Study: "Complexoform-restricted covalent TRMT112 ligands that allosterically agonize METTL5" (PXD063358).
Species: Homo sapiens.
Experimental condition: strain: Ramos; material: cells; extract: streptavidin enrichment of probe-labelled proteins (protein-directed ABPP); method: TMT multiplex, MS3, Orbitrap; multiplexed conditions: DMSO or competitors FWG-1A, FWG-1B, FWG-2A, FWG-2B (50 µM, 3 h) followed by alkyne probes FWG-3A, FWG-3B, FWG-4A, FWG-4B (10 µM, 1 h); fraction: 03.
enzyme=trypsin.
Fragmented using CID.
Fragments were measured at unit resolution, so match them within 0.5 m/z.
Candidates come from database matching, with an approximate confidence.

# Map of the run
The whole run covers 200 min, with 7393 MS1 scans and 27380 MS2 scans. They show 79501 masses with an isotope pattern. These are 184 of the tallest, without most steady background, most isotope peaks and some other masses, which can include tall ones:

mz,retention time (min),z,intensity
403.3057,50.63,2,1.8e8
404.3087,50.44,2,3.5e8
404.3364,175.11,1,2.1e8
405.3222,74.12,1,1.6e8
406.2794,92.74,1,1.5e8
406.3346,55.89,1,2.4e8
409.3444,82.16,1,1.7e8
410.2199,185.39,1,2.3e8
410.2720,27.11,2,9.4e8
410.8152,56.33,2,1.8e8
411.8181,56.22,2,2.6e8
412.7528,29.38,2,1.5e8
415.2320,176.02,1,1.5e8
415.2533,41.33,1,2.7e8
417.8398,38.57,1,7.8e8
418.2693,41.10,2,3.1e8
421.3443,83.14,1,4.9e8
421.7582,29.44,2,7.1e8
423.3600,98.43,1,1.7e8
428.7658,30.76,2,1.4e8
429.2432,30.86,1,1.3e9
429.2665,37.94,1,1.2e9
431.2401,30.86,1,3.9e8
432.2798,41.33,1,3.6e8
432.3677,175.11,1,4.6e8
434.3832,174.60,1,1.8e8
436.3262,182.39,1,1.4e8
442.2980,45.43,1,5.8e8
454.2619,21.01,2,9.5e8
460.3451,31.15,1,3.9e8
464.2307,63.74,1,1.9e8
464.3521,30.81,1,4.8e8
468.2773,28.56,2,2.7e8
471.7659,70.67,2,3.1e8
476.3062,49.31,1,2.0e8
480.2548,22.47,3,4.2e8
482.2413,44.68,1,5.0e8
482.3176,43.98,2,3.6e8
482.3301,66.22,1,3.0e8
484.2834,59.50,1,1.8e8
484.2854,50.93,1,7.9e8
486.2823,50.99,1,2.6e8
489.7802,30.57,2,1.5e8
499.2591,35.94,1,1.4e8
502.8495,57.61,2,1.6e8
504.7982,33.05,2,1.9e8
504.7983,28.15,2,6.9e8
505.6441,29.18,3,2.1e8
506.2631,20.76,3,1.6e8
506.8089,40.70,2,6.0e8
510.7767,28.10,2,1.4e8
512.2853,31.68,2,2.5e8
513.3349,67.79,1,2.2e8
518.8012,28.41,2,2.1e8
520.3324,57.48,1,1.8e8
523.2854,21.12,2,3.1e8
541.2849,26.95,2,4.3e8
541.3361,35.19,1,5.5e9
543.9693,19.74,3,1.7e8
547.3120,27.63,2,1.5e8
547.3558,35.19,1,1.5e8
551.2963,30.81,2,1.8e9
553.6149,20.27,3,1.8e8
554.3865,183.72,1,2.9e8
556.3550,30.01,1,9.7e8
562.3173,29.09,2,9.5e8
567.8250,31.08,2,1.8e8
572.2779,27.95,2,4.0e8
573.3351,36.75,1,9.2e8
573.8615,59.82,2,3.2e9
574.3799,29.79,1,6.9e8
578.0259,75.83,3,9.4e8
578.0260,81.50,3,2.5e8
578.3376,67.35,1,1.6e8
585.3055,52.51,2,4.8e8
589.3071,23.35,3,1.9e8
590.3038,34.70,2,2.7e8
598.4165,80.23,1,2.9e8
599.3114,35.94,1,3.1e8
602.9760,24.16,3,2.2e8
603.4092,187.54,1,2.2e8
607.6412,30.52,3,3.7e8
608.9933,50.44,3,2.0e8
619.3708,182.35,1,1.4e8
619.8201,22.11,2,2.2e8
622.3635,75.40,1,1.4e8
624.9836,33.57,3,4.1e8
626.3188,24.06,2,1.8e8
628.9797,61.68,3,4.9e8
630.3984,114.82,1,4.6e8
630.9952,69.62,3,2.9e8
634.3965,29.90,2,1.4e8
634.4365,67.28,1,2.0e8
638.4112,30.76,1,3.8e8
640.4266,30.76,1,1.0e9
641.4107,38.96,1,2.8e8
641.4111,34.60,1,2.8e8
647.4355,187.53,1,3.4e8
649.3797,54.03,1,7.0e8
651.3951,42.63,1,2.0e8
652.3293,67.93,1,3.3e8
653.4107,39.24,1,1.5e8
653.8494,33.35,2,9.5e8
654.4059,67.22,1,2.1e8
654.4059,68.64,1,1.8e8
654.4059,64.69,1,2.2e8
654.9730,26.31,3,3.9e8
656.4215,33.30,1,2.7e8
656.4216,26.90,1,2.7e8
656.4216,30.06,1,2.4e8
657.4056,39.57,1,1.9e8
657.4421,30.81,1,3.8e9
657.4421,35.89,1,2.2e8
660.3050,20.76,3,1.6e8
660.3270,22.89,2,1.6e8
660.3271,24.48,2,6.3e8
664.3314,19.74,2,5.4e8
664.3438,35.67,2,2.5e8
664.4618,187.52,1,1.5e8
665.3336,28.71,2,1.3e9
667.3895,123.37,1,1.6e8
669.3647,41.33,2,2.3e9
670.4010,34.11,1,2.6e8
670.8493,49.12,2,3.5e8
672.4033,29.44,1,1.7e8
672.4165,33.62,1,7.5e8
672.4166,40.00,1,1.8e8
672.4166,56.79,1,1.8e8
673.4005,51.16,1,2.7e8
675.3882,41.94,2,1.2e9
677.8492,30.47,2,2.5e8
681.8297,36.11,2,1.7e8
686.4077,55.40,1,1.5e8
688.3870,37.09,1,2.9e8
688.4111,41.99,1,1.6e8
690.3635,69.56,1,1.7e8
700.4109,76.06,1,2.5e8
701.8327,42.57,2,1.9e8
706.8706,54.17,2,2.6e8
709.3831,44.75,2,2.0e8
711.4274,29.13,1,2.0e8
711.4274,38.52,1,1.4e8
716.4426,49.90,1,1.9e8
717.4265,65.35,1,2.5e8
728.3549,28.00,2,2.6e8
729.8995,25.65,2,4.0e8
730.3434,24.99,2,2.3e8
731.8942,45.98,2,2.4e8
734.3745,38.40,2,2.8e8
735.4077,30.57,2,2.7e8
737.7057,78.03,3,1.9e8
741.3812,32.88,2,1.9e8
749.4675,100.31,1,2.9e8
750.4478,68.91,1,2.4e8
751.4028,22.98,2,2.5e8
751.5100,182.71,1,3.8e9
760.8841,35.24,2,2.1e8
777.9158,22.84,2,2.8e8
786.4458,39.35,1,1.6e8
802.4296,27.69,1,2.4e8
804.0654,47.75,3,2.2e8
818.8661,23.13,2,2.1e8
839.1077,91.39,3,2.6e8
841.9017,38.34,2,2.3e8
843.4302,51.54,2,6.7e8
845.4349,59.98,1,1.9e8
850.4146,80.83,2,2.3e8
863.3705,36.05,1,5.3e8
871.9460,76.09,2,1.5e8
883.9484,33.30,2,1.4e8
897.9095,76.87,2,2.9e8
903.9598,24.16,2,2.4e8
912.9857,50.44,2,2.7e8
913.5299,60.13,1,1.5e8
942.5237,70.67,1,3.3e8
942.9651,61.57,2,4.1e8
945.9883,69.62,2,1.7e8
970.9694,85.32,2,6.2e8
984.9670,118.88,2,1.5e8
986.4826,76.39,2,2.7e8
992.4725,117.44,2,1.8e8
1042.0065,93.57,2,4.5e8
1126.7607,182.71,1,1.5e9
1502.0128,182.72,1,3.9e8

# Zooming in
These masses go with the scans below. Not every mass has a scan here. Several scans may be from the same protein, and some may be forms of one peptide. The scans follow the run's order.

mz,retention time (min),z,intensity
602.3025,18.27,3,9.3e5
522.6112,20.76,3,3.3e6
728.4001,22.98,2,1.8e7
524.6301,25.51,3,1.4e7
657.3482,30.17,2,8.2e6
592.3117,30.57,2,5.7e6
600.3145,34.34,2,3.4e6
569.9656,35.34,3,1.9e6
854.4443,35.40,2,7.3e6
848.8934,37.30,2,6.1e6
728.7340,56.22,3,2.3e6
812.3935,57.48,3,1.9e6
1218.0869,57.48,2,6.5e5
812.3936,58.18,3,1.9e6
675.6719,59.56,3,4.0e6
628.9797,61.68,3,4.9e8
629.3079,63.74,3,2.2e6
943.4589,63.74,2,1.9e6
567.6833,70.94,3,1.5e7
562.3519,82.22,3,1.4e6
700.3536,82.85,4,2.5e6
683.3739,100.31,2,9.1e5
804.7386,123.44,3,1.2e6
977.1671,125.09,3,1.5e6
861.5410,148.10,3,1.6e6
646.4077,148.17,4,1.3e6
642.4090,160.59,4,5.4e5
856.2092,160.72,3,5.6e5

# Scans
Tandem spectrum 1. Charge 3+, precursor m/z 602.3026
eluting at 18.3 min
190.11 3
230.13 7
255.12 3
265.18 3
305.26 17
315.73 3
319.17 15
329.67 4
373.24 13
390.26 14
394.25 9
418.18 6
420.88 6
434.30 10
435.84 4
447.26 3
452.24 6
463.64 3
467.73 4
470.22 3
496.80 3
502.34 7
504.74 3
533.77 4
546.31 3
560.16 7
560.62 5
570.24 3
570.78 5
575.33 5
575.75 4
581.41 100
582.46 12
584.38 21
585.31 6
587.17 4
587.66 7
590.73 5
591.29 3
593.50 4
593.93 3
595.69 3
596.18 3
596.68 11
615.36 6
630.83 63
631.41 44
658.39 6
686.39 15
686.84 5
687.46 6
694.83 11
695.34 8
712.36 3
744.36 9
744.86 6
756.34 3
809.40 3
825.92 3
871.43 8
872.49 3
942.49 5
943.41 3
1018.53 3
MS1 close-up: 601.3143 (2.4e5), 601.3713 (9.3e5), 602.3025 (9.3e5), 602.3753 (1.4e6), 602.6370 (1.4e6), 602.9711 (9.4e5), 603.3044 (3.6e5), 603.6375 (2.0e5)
Ranking: {"[TMTpro]-ESHEM[Oxidation]GQALQQAR": 0.99}
Annotated peaks: 394.25 b4++ | 434.30 b1 | 467.73 b5++ | 502.34 y4 | 596.68 p-H2O+++ | 615.36 y5 | 658.39 b3 | 686.39 y6 or y12++ | 871.43 y8 | 872.49 y8 M+1 | 1018.53 y9

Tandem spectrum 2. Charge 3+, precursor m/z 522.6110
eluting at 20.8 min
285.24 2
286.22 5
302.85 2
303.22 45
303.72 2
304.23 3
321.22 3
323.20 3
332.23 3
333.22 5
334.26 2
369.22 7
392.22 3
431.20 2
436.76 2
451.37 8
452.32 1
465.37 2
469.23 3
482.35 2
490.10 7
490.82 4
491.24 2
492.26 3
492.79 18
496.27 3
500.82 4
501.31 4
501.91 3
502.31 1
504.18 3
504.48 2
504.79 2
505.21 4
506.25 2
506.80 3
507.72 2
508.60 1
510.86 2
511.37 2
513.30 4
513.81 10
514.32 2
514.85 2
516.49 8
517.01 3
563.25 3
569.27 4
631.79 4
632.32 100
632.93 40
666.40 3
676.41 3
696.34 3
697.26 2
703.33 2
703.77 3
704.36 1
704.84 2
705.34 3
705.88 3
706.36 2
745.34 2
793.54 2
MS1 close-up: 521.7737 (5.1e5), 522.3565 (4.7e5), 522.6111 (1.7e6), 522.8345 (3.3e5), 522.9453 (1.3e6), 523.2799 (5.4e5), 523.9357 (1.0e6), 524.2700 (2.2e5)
Ranking: {"[TMTpro]-EVATRATNDER": 0.90}
Annotated peaks: 632.32 b9++

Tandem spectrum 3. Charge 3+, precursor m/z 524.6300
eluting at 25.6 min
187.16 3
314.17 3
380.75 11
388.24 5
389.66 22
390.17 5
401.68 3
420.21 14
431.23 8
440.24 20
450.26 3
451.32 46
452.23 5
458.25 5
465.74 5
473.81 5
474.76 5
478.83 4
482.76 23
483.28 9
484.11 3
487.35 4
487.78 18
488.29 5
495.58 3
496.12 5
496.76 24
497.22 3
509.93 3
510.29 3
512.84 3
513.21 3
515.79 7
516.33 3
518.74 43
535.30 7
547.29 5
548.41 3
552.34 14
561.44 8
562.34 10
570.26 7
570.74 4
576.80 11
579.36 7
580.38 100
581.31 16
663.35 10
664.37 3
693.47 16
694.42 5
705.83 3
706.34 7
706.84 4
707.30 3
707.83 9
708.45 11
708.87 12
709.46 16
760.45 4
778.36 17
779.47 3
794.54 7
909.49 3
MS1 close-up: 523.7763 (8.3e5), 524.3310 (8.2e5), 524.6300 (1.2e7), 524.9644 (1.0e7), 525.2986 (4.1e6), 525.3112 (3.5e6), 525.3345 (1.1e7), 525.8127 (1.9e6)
Ranking: {"DDK[TMTpro]DTIEK[TMTpro]": 0.98}
Annotated peaks: 380.75 b4-H2O++ | 389.66 b4++ | 440.24 b5++ | 451.32 y1 | 452.23 y1 M+1 | 487.78 b6-H2O++ | 496.76 b6++ | 518.74 p-H2O+++ | 552.34 b7-H2O++ | 561.44 b7++ | 562.34 y2-H2O | 580.38 y2 | 581.31 y2 M+1 | 663.35 b3 | 664.37 b3 M+1 | 693.47 y3 | 694.42 y3 M+1 | 778.36 b4 | 779.47 b4 M+1 | 794.54 y4 | 909.49 y5

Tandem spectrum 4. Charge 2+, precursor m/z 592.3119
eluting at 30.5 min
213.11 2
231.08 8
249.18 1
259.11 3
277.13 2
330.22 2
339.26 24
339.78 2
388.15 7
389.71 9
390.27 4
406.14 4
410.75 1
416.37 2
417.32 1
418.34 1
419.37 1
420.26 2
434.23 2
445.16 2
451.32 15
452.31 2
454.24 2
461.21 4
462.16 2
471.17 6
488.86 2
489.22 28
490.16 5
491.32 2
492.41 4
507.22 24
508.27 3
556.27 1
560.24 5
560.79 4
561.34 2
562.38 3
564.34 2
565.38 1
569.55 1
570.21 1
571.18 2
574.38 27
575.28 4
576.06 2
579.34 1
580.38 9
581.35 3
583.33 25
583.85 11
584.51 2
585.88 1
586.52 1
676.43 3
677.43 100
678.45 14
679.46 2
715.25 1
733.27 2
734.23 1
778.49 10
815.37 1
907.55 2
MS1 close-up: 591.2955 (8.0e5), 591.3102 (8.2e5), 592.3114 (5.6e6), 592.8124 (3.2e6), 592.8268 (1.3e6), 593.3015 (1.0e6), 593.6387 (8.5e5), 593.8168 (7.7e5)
Ranking: {"EFETPEK[TMTpro]": 0.99}
Annotated peaks: 259.11 b2-H2O | 277.13 b2 | 388.15 b3-H2O | 389.71 y4++ | 406.14 b3 | 451.32 y1 | 452.31 y1 M+1 | 489.22 b4-H2O | 490.16 b4-H2O M+1 | 507.22 b4 | 508.27 b4 M+1 | 562.38 y2-H2O | 580.38 y2 | 581.35 y2 M+1 | 583.33 p-H2O++ | 677.43 y3 | 678.45 y3 M+1 | 733.27 b6 | 734.23 b6 M+1 | 778.49 y4 | 907.55 y5

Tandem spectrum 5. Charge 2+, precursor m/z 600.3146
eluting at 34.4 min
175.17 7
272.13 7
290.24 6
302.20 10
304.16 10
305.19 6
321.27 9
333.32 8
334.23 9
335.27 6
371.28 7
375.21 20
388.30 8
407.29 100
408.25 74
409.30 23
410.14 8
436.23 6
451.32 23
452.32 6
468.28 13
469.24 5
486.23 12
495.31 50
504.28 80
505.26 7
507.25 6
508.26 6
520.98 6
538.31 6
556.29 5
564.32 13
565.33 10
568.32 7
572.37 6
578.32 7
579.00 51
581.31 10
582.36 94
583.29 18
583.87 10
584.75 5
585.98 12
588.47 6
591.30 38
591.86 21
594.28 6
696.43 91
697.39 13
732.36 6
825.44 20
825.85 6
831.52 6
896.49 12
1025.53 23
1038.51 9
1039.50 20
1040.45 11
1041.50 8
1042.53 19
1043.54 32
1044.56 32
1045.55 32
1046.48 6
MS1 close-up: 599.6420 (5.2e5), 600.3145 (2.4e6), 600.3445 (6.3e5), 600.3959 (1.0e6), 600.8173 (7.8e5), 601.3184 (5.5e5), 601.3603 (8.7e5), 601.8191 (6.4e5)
Ranking: {"[TMTpro]-YLDEAER": 0.99}
Annotated peaks: 175.17 y1 | 304.16 y2 | 375.21 y3 | 468.28 b1 | 469.24 b1 M+1 | 486.23 y4-H2O | 504.28 y4 | 505.26 y4 M+1 | 564.32 b2-NH3 | 581.31 b2 | 591.30 p-H2O++ | 696.43 b3 | 697.39 b3 M+1 | 732.36 y6 | 825.44 b4 | 896.49 b5 | 1025.53 b6

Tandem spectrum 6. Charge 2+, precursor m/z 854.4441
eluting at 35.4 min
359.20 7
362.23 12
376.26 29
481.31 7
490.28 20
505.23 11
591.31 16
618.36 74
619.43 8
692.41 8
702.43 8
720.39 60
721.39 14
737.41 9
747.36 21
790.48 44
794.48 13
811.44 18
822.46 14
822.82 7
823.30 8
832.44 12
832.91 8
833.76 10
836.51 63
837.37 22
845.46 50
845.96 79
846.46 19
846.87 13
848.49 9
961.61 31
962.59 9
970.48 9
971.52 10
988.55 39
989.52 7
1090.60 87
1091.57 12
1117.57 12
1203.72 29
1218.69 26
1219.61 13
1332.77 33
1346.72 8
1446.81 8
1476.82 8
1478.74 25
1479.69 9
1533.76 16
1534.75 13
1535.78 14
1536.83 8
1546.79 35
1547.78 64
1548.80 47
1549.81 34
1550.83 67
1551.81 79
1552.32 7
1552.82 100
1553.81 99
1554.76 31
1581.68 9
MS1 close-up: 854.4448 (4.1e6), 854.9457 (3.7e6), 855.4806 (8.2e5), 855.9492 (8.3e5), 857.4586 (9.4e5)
Ranking: {"[TMTpro]-GQTEQLELENSR": 0.99}
Annotated peaks: 359.20 y3-NH3 | 362.23 b1 | 376.26 y3 | 490.28 b2 | 505.23 y4 | 591.31 b3 | 618.36 y5 | 619.43 y5 M+1 | 692.41 a4 | 702.43 b4-H2O | 720.39 b4 | 721.39 b4 M+1 | 747.36 y6 | 845.46 p-H2O++ | 848.49 b5 | 961.61 b6 | 962.59 b6 M+1 | 970.48 y8-H2O | 971.52 y8-NH3 | 988.55 y8 | 989.52 y8 M+1 | 1090.60 b7 | 1091.57 b7 M+1 | 1117.57 y9 | 1203.72 b8 | 1218.69 y10 | 1219.61 y10 M+1 | 1332.77 b9 | 1346.72 y11 | 1446.81 b10 | 1533.76 b11 | 1534.75 b11 M+1

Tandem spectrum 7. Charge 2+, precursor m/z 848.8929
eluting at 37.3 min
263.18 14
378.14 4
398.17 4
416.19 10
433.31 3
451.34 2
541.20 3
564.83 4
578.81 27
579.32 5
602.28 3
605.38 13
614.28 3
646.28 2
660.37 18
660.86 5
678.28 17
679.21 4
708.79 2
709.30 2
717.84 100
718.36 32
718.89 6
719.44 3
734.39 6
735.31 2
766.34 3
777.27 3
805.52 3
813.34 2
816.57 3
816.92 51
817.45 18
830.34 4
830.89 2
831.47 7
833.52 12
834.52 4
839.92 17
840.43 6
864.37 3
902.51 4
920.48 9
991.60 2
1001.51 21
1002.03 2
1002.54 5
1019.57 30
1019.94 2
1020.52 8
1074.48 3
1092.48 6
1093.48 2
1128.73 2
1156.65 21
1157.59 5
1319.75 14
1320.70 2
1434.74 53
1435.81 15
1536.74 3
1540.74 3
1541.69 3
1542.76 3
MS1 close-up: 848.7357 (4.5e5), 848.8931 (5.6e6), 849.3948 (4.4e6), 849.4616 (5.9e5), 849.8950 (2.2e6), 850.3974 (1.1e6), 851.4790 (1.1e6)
Ranking: {"[TMTpro]-QGDEVSVHYDPM[Oxidation]": 0.99}
Annotated peaks: 263.18 y2 | 378.14 y3 | 433.31 b1 | 541.20 y4 | 578.81 b8++ | 605.38 b3 | 660.37 b9++ or y5-H2O | 678.28 y5 | 679.21 y5 M+1 | 717.84 b10++ | 734.39 b4 | 735.31 b4 M+1 | 777.27 y6 | 805.52 a5 | 816.57 b5-NH3 | 833.52 b5 | 834.52 b5 M+1 | 839.92 p-H2O++ | 864.37 y7 | 902.51 b6-H2O | 920.48 b6 | 991.60 a7 | 1001.51 b7-H2O | 1019.57 b7 | 1074.48 y9-H2O | 1092.48 y9 | 1093.48 y9 M+1 | 1156.65 b8 | 1157.59 b8 M+1 | 1319.75 b9 | 1320.70 b9 M+1 | 1434.74 b10 | 1435.81 b10 M+1

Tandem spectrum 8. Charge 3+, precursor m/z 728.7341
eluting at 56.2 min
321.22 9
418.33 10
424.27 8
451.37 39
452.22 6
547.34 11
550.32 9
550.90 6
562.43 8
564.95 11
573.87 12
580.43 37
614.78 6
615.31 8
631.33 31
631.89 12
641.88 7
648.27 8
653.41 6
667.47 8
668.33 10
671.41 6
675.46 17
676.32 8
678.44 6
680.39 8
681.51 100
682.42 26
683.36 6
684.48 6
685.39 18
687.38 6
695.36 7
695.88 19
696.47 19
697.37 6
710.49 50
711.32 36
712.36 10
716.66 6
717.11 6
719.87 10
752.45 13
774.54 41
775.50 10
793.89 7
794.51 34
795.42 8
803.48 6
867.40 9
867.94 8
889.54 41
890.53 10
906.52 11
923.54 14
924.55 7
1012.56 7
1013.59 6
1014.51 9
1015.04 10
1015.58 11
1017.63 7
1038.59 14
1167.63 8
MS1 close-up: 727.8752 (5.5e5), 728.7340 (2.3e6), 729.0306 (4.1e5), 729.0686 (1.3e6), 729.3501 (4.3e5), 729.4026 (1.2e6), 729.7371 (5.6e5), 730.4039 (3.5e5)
Ranking: {"IEQVDK[TMTpro]EDEITEK[TMTpro]": 0.99}
Annotated peaks: 451.37 y1 | 562.43 y2-H2O | 564.95 b7-H2O++ | 573.87 b7++ | 580.43 y2 | 631.33 b8++ | 648.27 y11+++ | 681.51 y3 | 682.42 y3 M+1 | 695.88 b9++ | 752.45 b10++ | 794.51 y4 | 795.42 y4 M+1 | 867.40 b12++ | 906.52 y5-NH3 | 923.54 y5 | 924.55 y5 M+1 | 1017.63 b6 | 1038.59 y6 | 1167.63 y7

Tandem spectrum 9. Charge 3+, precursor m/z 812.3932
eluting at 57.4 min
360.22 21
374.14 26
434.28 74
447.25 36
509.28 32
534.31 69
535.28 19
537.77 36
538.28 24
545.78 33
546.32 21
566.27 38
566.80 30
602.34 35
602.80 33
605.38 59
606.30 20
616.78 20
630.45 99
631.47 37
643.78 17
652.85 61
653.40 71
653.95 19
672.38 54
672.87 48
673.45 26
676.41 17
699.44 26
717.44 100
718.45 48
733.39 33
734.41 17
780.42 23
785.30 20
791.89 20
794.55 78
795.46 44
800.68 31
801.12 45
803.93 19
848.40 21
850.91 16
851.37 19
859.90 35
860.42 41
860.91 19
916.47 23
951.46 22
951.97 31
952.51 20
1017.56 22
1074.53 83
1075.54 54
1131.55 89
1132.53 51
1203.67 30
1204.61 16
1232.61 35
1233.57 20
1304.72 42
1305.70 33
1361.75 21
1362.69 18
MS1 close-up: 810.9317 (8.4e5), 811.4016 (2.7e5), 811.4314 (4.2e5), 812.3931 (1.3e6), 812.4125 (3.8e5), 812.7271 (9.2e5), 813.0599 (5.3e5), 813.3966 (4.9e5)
Ranking: {"[TMTpro]-EPVSPM[Oxidation]ELTGPEDGAASSGAGR": 0.99}
Annotated peaks: 360.22 y4 | 434.28 b1 | 447.25 y5 | 534.31 y6 | 535.28 y6 M+1 | 537.77 y12++ | 566.27 y13++ | 605.38 y7 | 606.30 y7 M+1 | 616.78 y14++ | 630.45 b3 | 631.47 b3 M+1 | 676.41 y8 | 699.44 b4-H2O | 717.44 b4 | 718.45 b4 M+1 | 733.39 y9 | 734.41 y9 M+1 | 794.55 b12++ | 848.40 y10 | 850.91 y18-H2O++ | 859.90 y18++ | 951.46 b16++ | 1074.53 y12 | 1075.54 y12 M+1 | 1131.55 y13 | 1132.53 y13 M+1 | 1203.67 b8 | 1204.61 b8 M+1 | 1232.61 y14 | 1233.57 y14 M+1 | 1304.72 b9 | 1305.70 b9 M+1 | 1361.75 b10 | 1362.69 b10 M+1

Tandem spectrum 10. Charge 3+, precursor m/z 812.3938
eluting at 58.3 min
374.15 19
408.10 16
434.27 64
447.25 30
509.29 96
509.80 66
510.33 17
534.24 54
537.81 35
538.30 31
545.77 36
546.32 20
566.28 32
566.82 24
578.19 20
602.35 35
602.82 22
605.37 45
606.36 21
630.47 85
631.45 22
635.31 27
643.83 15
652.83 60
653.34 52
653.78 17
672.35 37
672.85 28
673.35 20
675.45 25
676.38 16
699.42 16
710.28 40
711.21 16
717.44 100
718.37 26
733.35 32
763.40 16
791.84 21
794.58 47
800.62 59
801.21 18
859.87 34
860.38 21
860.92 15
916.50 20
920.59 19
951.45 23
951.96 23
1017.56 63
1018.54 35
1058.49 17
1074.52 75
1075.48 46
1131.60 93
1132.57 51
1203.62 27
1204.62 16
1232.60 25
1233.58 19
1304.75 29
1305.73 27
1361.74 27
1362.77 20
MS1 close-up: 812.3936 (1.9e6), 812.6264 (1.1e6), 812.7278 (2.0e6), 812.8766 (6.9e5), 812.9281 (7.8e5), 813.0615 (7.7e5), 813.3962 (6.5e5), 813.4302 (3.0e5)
Same precursor as scan 9. Shared peaks include that scan's y7, y8, y9, y12, y12++, y13++, y14 and y18++.
Ranking: {"[TMTpro]-EPVSPM[Oxidation]ELTGPEDGAASSGAGR": 0.99}
Annotated peaks: 434.27 b1 | 447.25 y5 | 534.24 y6 | 537.81 y12++ | 566.28 y13++ | 602.35 a3 | 605.37 y7 | 606.36 y7 M+1 | 630.47 b3 | 631.45 b3 M+1 | 676.38 y8 | 699.42 b4-H2O | 717.44 b4 | 718.37 b4 M+1 | 733.35 y9 | 794.58 b12++ | 859.87 y18++ | 951.45 b16++ | 1074.52 y12 | 1075.48 y12 M+1 | 1203.62 b8 | 1204.62 b8 M+1 | 1232.60 y14 | 1233.58 y14 M+1 | 1304.75 b9 | 1305.73 b9 M+1 | 1361.74 b10 | 1362.77 b10 M+1

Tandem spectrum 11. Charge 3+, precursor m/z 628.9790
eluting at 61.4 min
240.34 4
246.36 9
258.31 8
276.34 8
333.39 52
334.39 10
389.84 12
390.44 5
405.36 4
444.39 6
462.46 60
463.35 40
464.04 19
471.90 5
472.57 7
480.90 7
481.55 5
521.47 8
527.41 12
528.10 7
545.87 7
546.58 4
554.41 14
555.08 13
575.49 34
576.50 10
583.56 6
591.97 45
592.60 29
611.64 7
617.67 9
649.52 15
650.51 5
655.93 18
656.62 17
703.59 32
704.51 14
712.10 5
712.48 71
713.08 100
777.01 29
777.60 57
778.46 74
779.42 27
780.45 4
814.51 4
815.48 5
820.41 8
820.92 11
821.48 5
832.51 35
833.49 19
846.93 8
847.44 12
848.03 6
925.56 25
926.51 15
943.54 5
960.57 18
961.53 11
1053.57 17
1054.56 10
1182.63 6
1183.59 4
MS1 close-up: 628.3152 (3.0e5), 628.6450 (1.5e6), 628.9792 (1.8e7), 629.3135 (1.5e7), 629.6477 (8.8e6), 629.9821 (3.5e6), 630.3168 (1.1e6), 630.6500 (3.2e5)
Ranking: {"[TMTpro]-SEQEFQEQLESAR": 0.99}
Annotated peaks: 246.36 y2 | 333.39 y3 | 389.84 b4++ | 444.39 y4-H2O | 462.46 y4 | 471.90 y8-H2O++ | 480.90 y8++ | 521.47 b2 | 527.41 b6++ | 554.41 y9++ | 575.49 y5 | 576.50 y5 M+1 | 591.97 b7++ | 649.52 b3 | 650.51 b3 M+1 | 655.93 b8++ | 703.59 y6 | 704.51 y6 M+1 | 712.48 b9++ | 777.01 b10++ | 778.46 b4 | 779.42 b4 M+1 | 814.51 y7-H2O | 815.48 y7-NH3 | 832.51 y7 | 833.49 y7 M+1 | 925.56 b5 | 926.51 b5 M+1 | 943.54 y8-NH3 | 960.57 y8 | 961.53 y8 M+1 | 1053.57 b6 | 1054.56 b6 M+1 | 1182.63 b7 | 1183.59 b7 M+1

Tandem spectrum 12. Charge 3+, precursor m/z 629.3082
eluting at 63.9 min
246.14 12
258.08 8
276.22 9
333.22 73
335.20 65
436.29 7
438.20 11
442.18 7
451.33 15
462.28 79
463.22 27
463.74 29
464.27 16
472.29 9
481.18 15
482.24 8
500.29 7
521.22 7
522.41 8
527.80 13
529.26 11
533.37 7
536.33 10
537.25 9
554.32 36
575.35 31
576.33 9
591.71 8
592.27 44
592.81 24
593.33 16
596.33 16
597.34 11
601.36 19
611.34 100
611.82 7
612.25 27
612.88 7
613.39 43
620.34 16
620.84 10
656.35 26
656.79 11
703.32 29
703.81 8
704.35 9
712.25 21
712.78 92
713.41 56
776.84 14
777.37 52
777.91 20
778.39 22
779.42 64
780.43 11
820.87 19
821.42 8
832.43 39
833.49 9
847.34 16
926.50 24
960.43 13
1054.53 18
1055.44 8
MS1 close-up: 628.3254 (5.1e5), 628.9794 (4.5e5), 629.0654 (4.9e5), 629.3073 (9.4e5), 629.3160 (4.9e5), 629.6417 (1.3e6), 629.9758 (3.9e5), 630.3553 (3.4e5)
Against scan 11, the neutral mass is about 0.99 Da heavier. Recurring here: scan 11's y2, y3, y4, y5, y6, y7, y8 and y9++.
Ranking: {"[TMTpro]-SEQ[Deamidated]EFQEQLESAR": 0.95}
Annotated peaks: 246.14 y2 | 333.22 y3 | 462.28 y4 | 463.22 y4 M+1 | 521.22 b2 | 527.80 b6++ | 554.32 y9++ | 575.35 y5 | 576.33 y5 M+1 | 592.27 b7++ | 656.35 b8++ | 703.32 y6 | 703.81 b9-H2O++ | 712.78 b9++ | 777.37 b10++ | 779.42 b4 | 780.43 b4 M+1 | 820.87 b11++ | 832.43 y7 | 833.49 y7 M+1 | 926.50 b5 | 960.43 y8 | 1054.53 b6 | 1055.44 b6 M+1

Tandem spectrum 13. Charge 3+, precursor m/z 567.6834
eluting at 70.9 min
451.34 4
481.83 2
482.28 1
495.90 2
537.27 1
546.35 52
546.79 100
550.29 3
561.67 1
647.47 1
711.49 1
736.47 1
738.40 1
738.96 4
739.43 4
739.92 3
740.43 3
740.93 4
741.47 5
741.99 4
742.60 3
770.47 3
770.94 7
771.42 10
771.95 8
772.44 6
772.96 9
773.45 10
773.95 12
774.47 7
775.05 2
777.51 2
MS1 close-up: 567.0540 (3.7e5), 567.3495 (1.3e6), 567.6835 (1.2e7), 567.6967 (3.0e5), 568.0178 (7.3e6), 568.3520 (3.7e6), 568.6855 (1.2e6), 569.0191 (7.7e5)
Ranking: {"[TMTpro]-RIGYPVM[Oxidation]IK[TMTpro]": 0.90}
Annotated peaks: 451.34 y1 | 495.90 b6++ | 546.35 a2 or y2-H2O

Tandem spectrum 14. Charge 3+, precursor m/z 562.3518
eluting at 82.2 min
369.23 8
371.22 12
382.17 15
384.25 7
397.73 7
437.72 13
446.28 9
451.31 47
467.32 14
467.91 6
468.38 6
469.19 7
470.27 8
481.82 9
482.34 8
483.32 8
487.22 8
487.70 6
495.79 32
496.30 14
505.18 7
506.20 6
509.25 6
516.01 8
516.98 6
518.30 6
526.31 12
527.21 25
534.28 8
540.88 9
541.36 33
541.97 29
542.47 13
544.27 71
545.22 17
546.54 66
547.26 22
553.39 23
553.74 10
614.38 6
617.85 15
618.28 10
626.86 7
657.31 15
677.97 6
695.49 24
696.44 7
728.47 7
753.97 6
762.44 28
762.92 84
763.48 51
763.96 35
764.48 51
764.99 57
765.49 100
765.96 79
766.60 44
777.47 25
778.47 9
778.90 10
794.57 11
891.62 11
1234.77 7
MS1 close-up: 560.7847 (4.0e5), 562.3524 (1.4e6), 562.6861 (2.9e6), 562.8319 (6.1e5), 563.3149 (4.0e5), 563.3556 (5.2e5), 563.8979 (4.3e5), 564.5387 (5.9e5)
Ranking: {"[TMTpro]-RIGYPVMIK[TMTpro]": 0.85, "other": 0.15}
Annotated peaks: 446.28 b5++ or y5++ | 451.31 y1 | 495.79 b6++ | 546.54 a2 or y2-H2O | 614.38 b3-NH3 | 617.85 b8++ | 695.49 y3 | 696.44 y3 M+1 | 777.47 y4-NH3 or b4-NH3 | 794.57 y4 or b4 | 891.62 y5 or b5 | 1234.77 b8

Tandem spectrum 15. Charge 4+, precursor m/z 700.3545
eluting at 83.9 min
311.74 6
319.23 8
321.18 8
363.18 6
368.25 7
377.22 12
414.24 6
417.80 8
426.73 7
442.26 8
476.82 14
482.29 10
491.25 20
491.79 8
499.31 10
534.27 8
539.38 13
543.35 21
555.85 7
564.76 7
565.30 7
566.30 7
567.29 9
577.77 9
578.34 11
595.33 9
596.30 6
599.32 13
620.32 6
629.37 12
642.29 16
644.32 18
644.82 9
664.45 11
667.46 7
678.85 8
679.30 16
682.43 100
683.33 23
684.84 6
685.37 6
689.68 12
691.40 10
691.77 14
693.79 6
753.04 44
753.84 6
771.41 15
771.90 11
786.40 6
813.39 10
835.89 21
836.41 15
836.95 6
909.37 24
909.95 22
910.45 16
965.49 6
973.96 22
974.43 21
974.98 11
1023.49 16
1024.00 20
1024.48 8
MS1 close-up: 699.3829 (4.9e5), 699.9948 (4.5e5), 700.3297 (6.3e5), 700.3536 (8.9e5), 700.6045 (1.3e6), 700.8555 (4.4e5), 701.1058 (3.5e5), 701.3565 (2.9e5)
Ranking: {"[TMTpro]-HTPLVEFEEEESDK[TMTpro]RESE": 0.99}
Annotated peaks: 377.22 b4++ | 414.24 a1 | 426.73 b5++ | 442.26 b1 | 476.82 y5++ | 491.25 b6++ | 534.27 y6++ | 543.35 b2 | 577.77 y7++ | 629.37 b8++ | 642.29 y8++ | 693.79 b9++ | 753.04 y16+++ | 771.41 y10++ | 835.89 y11++ | 909.37 y12++ | 973.96 y13++ | 1023.49 y14++

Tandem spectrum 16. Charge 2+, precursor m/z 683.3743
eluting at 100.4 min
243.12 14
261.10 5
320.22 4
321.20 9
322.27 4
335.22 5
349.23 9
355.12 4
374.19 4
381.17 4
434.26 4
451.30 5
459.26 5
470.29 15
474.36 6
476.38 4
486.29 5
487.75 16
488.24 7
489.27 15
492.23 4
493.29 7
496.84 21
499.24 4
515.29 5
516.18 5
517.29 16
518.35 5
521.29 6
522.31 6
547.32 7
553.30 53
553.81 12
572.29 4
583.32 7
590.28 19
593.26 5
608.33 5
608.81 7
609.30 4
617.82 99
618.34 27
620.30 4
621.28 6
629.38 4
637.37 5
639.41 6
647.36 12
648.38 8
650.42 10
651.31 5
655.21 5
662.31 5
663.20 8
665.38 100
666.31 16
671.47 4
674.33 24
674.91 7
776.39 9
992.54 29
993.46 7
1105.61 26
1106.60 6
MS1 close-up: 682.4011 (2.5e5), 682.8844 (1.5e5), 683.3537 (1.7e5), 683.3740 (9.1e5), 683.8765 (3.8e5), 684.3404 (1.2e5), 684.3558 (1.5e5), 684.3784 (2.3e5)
Ranking: {"[TMTpro]-ELTQSELEL": 0.99}
Annotated peaks: 243.12 y2-H2O | 261.10 y2 | 374.19 y3 | 434.26 b1 | 547.32 b2 | 572.29 y5-H2O | 590.28 y5 | 620.30 a3 | 648.38 b3 | 674.33 p-H2O++ | 776.39 b4 | 992.54 b6 | 993.46 b6 M+1 | 1105.61 b7 | 1106.60 b7 M+1

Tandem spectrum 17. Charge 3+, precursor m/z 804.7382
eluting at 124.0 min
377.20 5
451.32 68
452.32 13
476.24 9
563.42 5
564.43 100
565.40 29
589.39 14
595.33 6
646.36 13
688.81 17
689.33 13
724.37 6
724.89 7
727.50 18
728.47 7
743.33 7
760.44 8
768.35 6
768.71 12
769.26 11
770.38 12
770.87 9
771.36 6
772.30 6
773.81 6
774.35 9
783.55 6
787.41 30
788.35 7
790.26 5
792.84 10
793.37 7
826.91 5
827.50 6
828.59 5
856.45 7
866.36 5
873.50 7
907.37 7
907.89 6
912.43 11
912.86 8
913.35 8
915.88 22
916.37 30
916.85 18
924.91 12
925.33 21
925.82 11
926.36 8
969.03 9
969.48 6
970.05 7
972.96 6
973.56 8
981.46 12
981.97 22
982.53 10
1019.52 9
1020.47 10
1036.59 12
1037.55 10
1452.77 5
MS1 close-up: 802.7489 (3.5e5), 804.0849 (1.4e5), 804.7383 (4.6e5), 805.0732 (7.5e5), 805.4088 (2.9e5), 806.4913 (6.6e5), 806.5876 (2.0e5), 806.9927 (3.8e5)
Ranking: {"TFQVLGNLYSEGDC[Carbamidomethyl]TYLK[TMTpro]": 0.99}
Annotated peaks: 377.20 b3 | 451.32 y1 | 452.32 y1 M+1 | 476.24 b4 | 564.43 y2 | 565.40 y2 M+1 | 589.39 b5 | 646.36 b6 | 688.81 y9++ | 727.50 y3 | 728.47 y3 M+1 | 743.33 b7-NH3 | 760.44 b7 | 770.38 y10++ | 792.84 b14++ | 826.91 y11++ | 856.45 b8-NH3 | 873.50 b8 | 912.43 y13++ | 915.88 b16-H2O++ | 925.33 b16++ | 969.03 y14++ | 981.46 b17++ | 1019.52 b9-NH3 | 1036.59 b9 | 1037.55 b9 M+1

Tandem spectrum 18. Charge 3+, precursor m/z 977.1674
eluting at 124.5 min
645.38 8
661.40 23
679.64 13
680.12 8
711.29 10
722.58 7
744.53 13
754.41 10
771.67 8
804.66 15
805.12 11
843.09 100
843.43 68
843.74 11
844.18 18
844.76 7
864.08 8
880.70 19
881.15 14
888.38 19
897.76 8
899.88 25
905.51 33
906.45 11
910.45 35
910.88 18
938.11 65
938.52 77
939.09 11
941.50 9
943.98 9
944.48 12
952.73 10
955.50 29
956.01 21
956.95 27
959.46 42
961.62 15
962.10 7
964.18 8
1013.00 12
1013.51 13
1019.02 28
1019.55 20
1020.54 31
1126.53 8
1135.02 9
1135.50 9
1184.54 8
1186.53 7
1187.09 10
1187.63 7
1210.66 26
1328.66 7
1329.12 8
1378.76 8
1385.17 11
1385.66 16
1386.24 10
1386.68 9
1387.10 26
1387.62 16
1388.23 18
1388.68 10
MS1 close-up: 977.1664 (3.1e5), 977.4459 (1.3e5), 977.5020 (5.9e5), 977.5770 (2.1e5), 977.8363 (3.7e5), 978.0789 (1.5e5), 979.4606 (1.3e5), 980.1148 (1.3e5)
Ranking: {"[TMTpro]-ALGDEDDLAK[TMTpro]REDEFVDLGDV": 0.90}
Annotated peaks: 661.40 b4 | 843.43 b17+++ | 905.51 b6 | 906.45 b6 M+1 | 938.52 b20+++ | 952.73 b12-H2O++ | 955.50 y14++ | 961.62 b12++ | 1013.00 y15++ | 1019.02 b13++ | 1020.54 b7 | 1135.50 y17++ | 1186.53 b9-H2O

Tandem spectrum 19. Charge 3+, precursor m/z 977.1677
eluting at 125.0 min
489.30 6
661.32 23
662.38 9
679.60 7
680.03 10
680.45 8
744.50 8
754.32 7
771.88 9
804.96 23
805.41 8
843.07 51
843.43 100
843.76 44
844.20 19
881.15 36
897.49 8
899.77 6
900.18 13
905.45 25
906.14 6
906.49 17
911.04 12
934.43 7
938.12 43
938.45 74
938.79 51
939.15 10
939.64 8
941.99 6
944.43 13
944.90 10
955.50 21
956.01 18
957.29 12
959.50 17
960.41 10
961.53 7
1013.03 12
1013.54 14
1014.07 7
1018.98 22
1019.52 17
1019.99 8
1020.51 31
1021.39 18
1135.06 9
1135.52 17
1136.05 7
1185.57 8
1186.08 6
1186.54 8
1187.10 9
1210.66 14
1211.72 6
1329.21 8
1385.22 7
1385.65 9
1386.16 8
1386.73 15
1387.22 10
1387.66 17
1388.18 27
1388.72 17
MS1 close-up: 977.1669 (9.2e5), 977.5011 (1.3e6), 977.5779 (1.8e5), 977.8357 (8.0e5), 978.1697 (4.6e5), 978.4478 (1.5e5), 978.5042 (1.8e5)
The same precursor as scan 18 and at about the same time. Recurring here: scan 18's b6, b7, b13++, b17+++, b20+++, y14++, y15++ and y17++.
Ranking: {"[TMTpro]-ALGDEDDLAK[TMTpro]REDEFVDLGDV": 0.90}
Annotated peaks: 489.30 b2 | 661.32 b4 | 662.38 b4 M+1 | 680.03 b13+++ | 771.88 b15+++ | 804.96 b16+++ | 843.43 b17+++ | 881.15 b18+++ | 897.49 b11++ | 905.45 b6 | 938.45 b20+++ | 955.50 y14++ | 1013.03 y15++ | 1018.98 b13++ | 1020.51 b7 | 1021.39 b7 M+1 | 1135.52 y17++

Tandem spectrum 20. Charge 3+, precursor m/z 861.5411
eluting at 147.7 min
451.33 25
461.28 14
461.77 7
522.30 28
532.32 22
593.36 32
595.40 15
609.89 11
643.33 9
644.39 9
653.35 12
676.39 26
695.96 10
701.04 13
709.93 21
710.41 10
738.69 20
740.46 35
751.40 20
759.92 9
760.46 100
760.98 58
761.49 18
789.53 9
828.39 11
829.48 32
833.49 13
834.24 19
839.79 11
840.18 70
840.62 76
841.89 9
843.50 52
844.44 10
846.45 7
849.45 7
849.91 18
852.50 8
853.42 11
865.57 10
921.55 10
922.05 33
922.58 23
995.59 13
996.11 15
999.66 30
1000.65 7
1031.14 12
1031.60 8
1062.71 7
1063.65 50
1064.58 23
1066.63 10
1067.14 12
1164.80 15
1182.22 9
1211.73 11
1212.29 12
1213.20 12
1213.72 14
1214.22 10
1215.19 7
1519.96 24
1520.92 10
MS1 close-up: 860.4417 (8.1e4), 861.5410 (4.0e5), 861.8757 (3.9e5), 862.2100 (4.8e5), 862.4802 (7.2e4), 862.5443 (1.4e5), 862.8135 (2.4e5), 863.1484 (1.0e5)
Ranking: {"[TMTpro]-LAK[TMTpro]PLSSLTPLIM[Oxidation]AAK[TMTpro]": 0.99}
Annotated peaks: 451.33 y1 | 461.77 b3++ | 522.30 y2 | 532.32 y7++ | 593.36 y3 | 609.89 b6++ | 653.35 b7++ | 701.04 b8-H2O++ | 709.93 b8++ | 740.46 y4 | 760.46 b9++ | 853.42 y5 | 865.57 b11++ | 921.55 b3 | 922.05 b12++ | 996.11 b13++ | 1031.14 b14++ | 1063.65 y7 | 1064.58 y7 M+1 | 1067.14 b15++ | 1164.80 y8 | 1519.96 b9 | 1520.92 b9 M+1

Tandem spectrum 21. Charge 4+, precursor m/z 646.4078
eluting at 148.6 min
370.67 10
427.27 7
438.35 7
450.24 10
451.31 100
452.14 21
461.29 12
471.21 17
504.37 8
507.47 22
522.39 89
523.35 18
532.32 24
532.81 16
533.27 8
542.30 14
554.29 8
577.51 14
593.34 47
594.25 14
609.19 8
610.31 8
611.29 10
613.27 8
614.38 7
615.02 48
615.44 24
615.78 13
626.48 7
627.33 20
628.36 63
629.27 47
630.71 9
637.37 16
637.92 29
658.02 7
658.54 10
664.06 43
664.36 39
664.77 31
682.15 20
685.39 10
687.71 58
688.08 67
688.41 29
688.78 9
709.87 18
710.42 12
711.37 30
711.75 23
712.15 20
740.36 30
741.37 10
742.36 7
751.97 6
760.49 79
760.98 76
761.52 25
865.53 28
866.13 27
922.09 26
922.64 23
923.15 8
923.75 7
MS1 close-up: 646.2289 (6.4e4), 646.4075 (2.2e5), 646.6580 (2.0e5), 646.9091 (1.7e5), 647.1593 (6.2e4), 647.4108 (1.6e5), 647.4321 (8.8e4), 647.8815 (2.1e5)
The same neutral mass as scan 20, in a different charge state. Recurring here: scan 20's b9++, b11++, b12++, y1, y2, y3, y4 and y7++.
Ranking: {"[TMTpro]-LAK[TMTpro]PLSSLTPLIM[Oxidation]AAK[TMTpro]": 0.99}
Annotated peaks: 370.67 y4++ | 427.27 y5++ | 451.31 y1 | 452.14 y1 M+1 | 461.29 a2 or b3++ | 504.37 y2-H2O | 522.39 y2 | 523.35 y2 M+1 | 532.32 y7++ | 593.34 y3 | 594.25 y3 M+1 | 709.87 b8++ | 740.36 y4 | 741.37 y4 M+1 | 760.49 b9++ | 865.53 b11++ | 922.09 b12++

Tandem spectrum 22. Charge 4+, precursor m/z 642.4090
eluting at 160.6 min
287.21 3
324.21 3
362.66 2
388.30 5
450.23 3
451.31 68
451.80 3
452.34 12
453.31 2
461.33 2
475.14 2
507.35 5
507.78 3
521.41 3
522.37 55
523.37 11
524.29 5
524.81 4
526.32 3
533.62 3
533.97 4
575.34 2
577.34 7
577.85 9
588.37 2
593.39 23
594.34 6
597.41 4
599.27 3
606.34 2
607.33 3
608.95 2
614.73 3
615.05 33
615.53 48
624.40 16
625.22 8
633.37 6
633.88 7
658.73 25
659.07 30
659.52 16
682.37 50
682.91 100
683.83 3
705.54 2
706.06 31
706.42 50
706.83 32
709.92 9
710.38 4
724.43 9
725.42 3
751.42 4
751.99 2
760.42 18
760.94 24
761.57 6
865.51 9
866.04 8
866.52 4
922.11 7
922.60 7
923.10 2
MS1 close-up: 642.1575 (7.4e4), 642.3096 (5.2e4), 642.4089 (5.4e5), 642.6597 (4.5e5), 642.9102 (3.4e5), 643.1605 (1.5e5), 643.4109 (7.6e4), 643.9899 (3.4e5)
Relative to scan 20, this peptide measures about 15.99 Da lighter. Shared peaks include scan 20's b9++, b11++, b12++, y1, y2 and y3. Shifted by that mass: that scan's y4 to 724.43.
Ranking: {"[TMTpro]-LAK[TMTpro]PLSSLTPLIMAAK[TMTpro]": 0.99}
Annotated peaks: 451.31 y1 | 522.37 y2 | 523.37 y2 M+1 | 593.39 y3 | 594.34 y3 M+1 | 706.42 y4-H2O | 724.43 y4 | 725.42 y4 M+1 | 760.94 b9++ | 865.51 b11++ | 922.11 b12++

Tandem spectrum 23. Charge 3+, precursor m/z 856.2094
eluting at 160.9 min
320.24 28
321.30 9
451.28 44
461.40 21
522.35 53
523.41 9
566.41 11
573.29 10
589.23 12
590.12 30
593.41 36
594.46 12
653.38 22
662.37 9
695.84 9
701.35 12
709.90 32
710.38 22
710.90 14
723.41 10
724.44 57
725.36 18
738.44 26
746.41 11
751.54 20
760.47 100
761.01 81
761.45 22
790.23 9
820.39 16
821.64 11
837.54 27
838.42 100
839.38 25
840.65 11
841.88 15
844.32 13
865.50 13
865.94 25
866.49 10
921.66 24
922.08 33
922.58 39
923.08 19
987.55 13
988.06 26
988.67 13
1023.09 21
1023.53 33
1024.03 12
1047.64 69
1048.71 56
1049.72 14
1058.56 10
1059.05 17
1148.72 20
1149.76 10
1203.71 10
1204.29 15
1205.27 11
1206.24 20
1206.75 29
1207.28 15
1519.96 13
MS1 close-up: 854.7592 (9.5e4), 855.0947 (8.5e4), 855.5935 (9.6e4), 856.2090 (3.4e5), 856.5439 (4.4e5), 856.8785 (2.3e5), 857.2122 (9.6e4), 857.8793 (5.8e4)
Same neutral mass as scan 22, in a different charge state and at about the same time. The peaks in common include scan 22's b9++, b11++, b12++, y1, y2, y3 and y4.
Ranking: {"[TMTpro]-LAK[TMTpro]PLSSLTPLIMAAK[TMTpro]": 0.99}
Annotated peaks: 451.28 y1 | 461.40 b3++ or a2 | 522.35 y2 | 523.41 y2 M+1 | 566.41 b5++ or y8-NH3++ | 593.41 y3 | 594.46 y3 M+1 | 653.38 b7++ | 709.90 b8++ | 724.44 y4 | 725.36 y4 M+1 | 751.54 b9-H2O++ | 760.47 b9++ | 837.54 y5 | 865.50 b11++ | 921.66 b3 | 922.58 b12++ | 988.06 b13++ | 1023.53 b14++ | 1047.64 y7 | 1048.71 y7 M+1 | 1058.56 b15++ | 1148.72 y8 | 1149.76 y8 M+1 | 1519.96 b9

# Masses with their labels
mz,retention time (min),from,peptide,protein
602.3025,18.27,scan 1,[TMTpro]-ESHEM[Oxidation]GQALQQAR,SPAG5
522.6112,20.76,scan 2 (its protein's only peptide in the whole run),[TMTpro]-EVATRATNDER,PTPN21 (rests on one peptide)
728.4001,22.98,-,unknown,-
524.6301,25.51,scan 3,DDK[TMTpro]DTIEK[TMTpro],RAC2 (or a close relative)
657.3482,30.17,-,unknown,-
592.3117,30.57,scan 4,EFETPEK[TMTpro],NOP58
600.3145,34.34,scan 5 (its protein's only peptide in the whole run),[TMTpro]-YLDEAER,HMG20B (rests on one peptide)
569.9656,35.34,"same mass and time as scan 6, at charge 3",[TMTpro]-GQTEQLELENSR,SPAG5
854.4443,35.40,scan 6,[TMTpro]-GQTEQLELENSR,SPAG5
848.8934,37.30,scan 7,[TMTpro]-QGDEVSVHYDPM[Oxidation],MCCC1
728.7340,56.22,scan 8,IEQVDK[TMTpro]EDEITEK[TMTpro],NOP58
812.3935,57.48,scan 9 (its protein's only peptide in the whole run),[TMTpro]-EPVSPM[Oxidation]ELTGPEDGAASSGAGR,KDM4B (rests on one peptide)
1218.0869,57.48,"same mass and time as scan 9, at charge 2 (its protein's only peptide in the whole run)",[TMTpro]-EPVSPM[Oxidation]ELTGPEDGAASSGAGR,KDM4B (rests on one peptide)
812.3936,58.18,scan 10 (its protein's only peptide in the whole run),[TMTpro]-EPVSPM[Oxidation]ELTGPEDGAASSGAGR,KDM4B (rests on one peptide)
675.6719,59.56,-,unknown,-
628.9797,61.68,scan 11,[TMTpro]-SEQEFQEQLESAR,MCCC1
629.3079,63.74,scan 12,[TMTpro]-SEQ[Deamidated]EFQEQLESAR,MCCC1
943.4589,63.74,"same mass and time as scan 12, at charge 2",[TMTpro]-SEQ[Deamidated]EFQEQLESAR,MCCC1
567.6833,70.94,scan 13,[TMTpro]-RIGYPVM[Oxidation]IK[TMTpro],MCCC1
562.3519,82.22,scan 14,[TMTpro]-RIGYPVMIK[TMTpro],MCCC1
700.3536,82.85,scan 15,[TMTpro]-HTPLVEFEEEESDK[TMTpro]RESE,MCCC1
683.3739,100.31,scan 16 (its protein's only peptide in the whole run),[TMTpro]-ELTQSELEL,CCNDBP1 (rests on one peptide)
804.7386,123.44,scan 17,TFQVLGNLYSEGDC[Carbamidomethyl]TYLK[TMTpro],MCCC1
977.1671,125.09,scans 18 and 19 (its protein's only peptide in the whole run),[TMTpro]-ALGDEDDLAK[TMTpro]REDEFVDLGDV,MTMR12 (rests on one peptide)
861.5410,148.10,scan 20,[TMTpro]-LAK[TMTpro]PLSSLTPLIM[Oxidation]AAK[TMTpro],PAK2
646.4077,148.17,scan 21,[TMTpro]-LAK[TMTpro]PLSSLTPLIM[Oxidation]AAK[TMTpro],PAK2
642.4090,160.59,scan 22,[TMTpro]-LAK[TMTpro]PLSSLTPLIMAAK[TMTpro],PAK2
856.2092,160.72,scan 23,[TMTpro]-LAK[TMTpro]PLSSLTPLIMAAK[TMTpro],PAK2

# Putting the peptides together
- Scans 1 and 6: 2 peptides of Sperm-associated antigen 5 (SPAG5, Q96R06). These scans cover residues 489-501 and 706-717 of its 1193 residues.
- Scans 4 and 8: 2 peptides of Nucleolar protein 58 (NOP58, Q9Y2X3). These scans cover residues 31-37 and 445-457 of its 529 residues.
- Scans 7, 11, 12, 13, 14, 15 and 17: 5 peptides of Methylcrotonoyl-CoA carboxylase subunit alpha, mitochondrial (MCCC1, Q96RQ3). These scans cover residues 197-205, 220-232, 422-433, 582-599 and 708-725 of its 725 residues.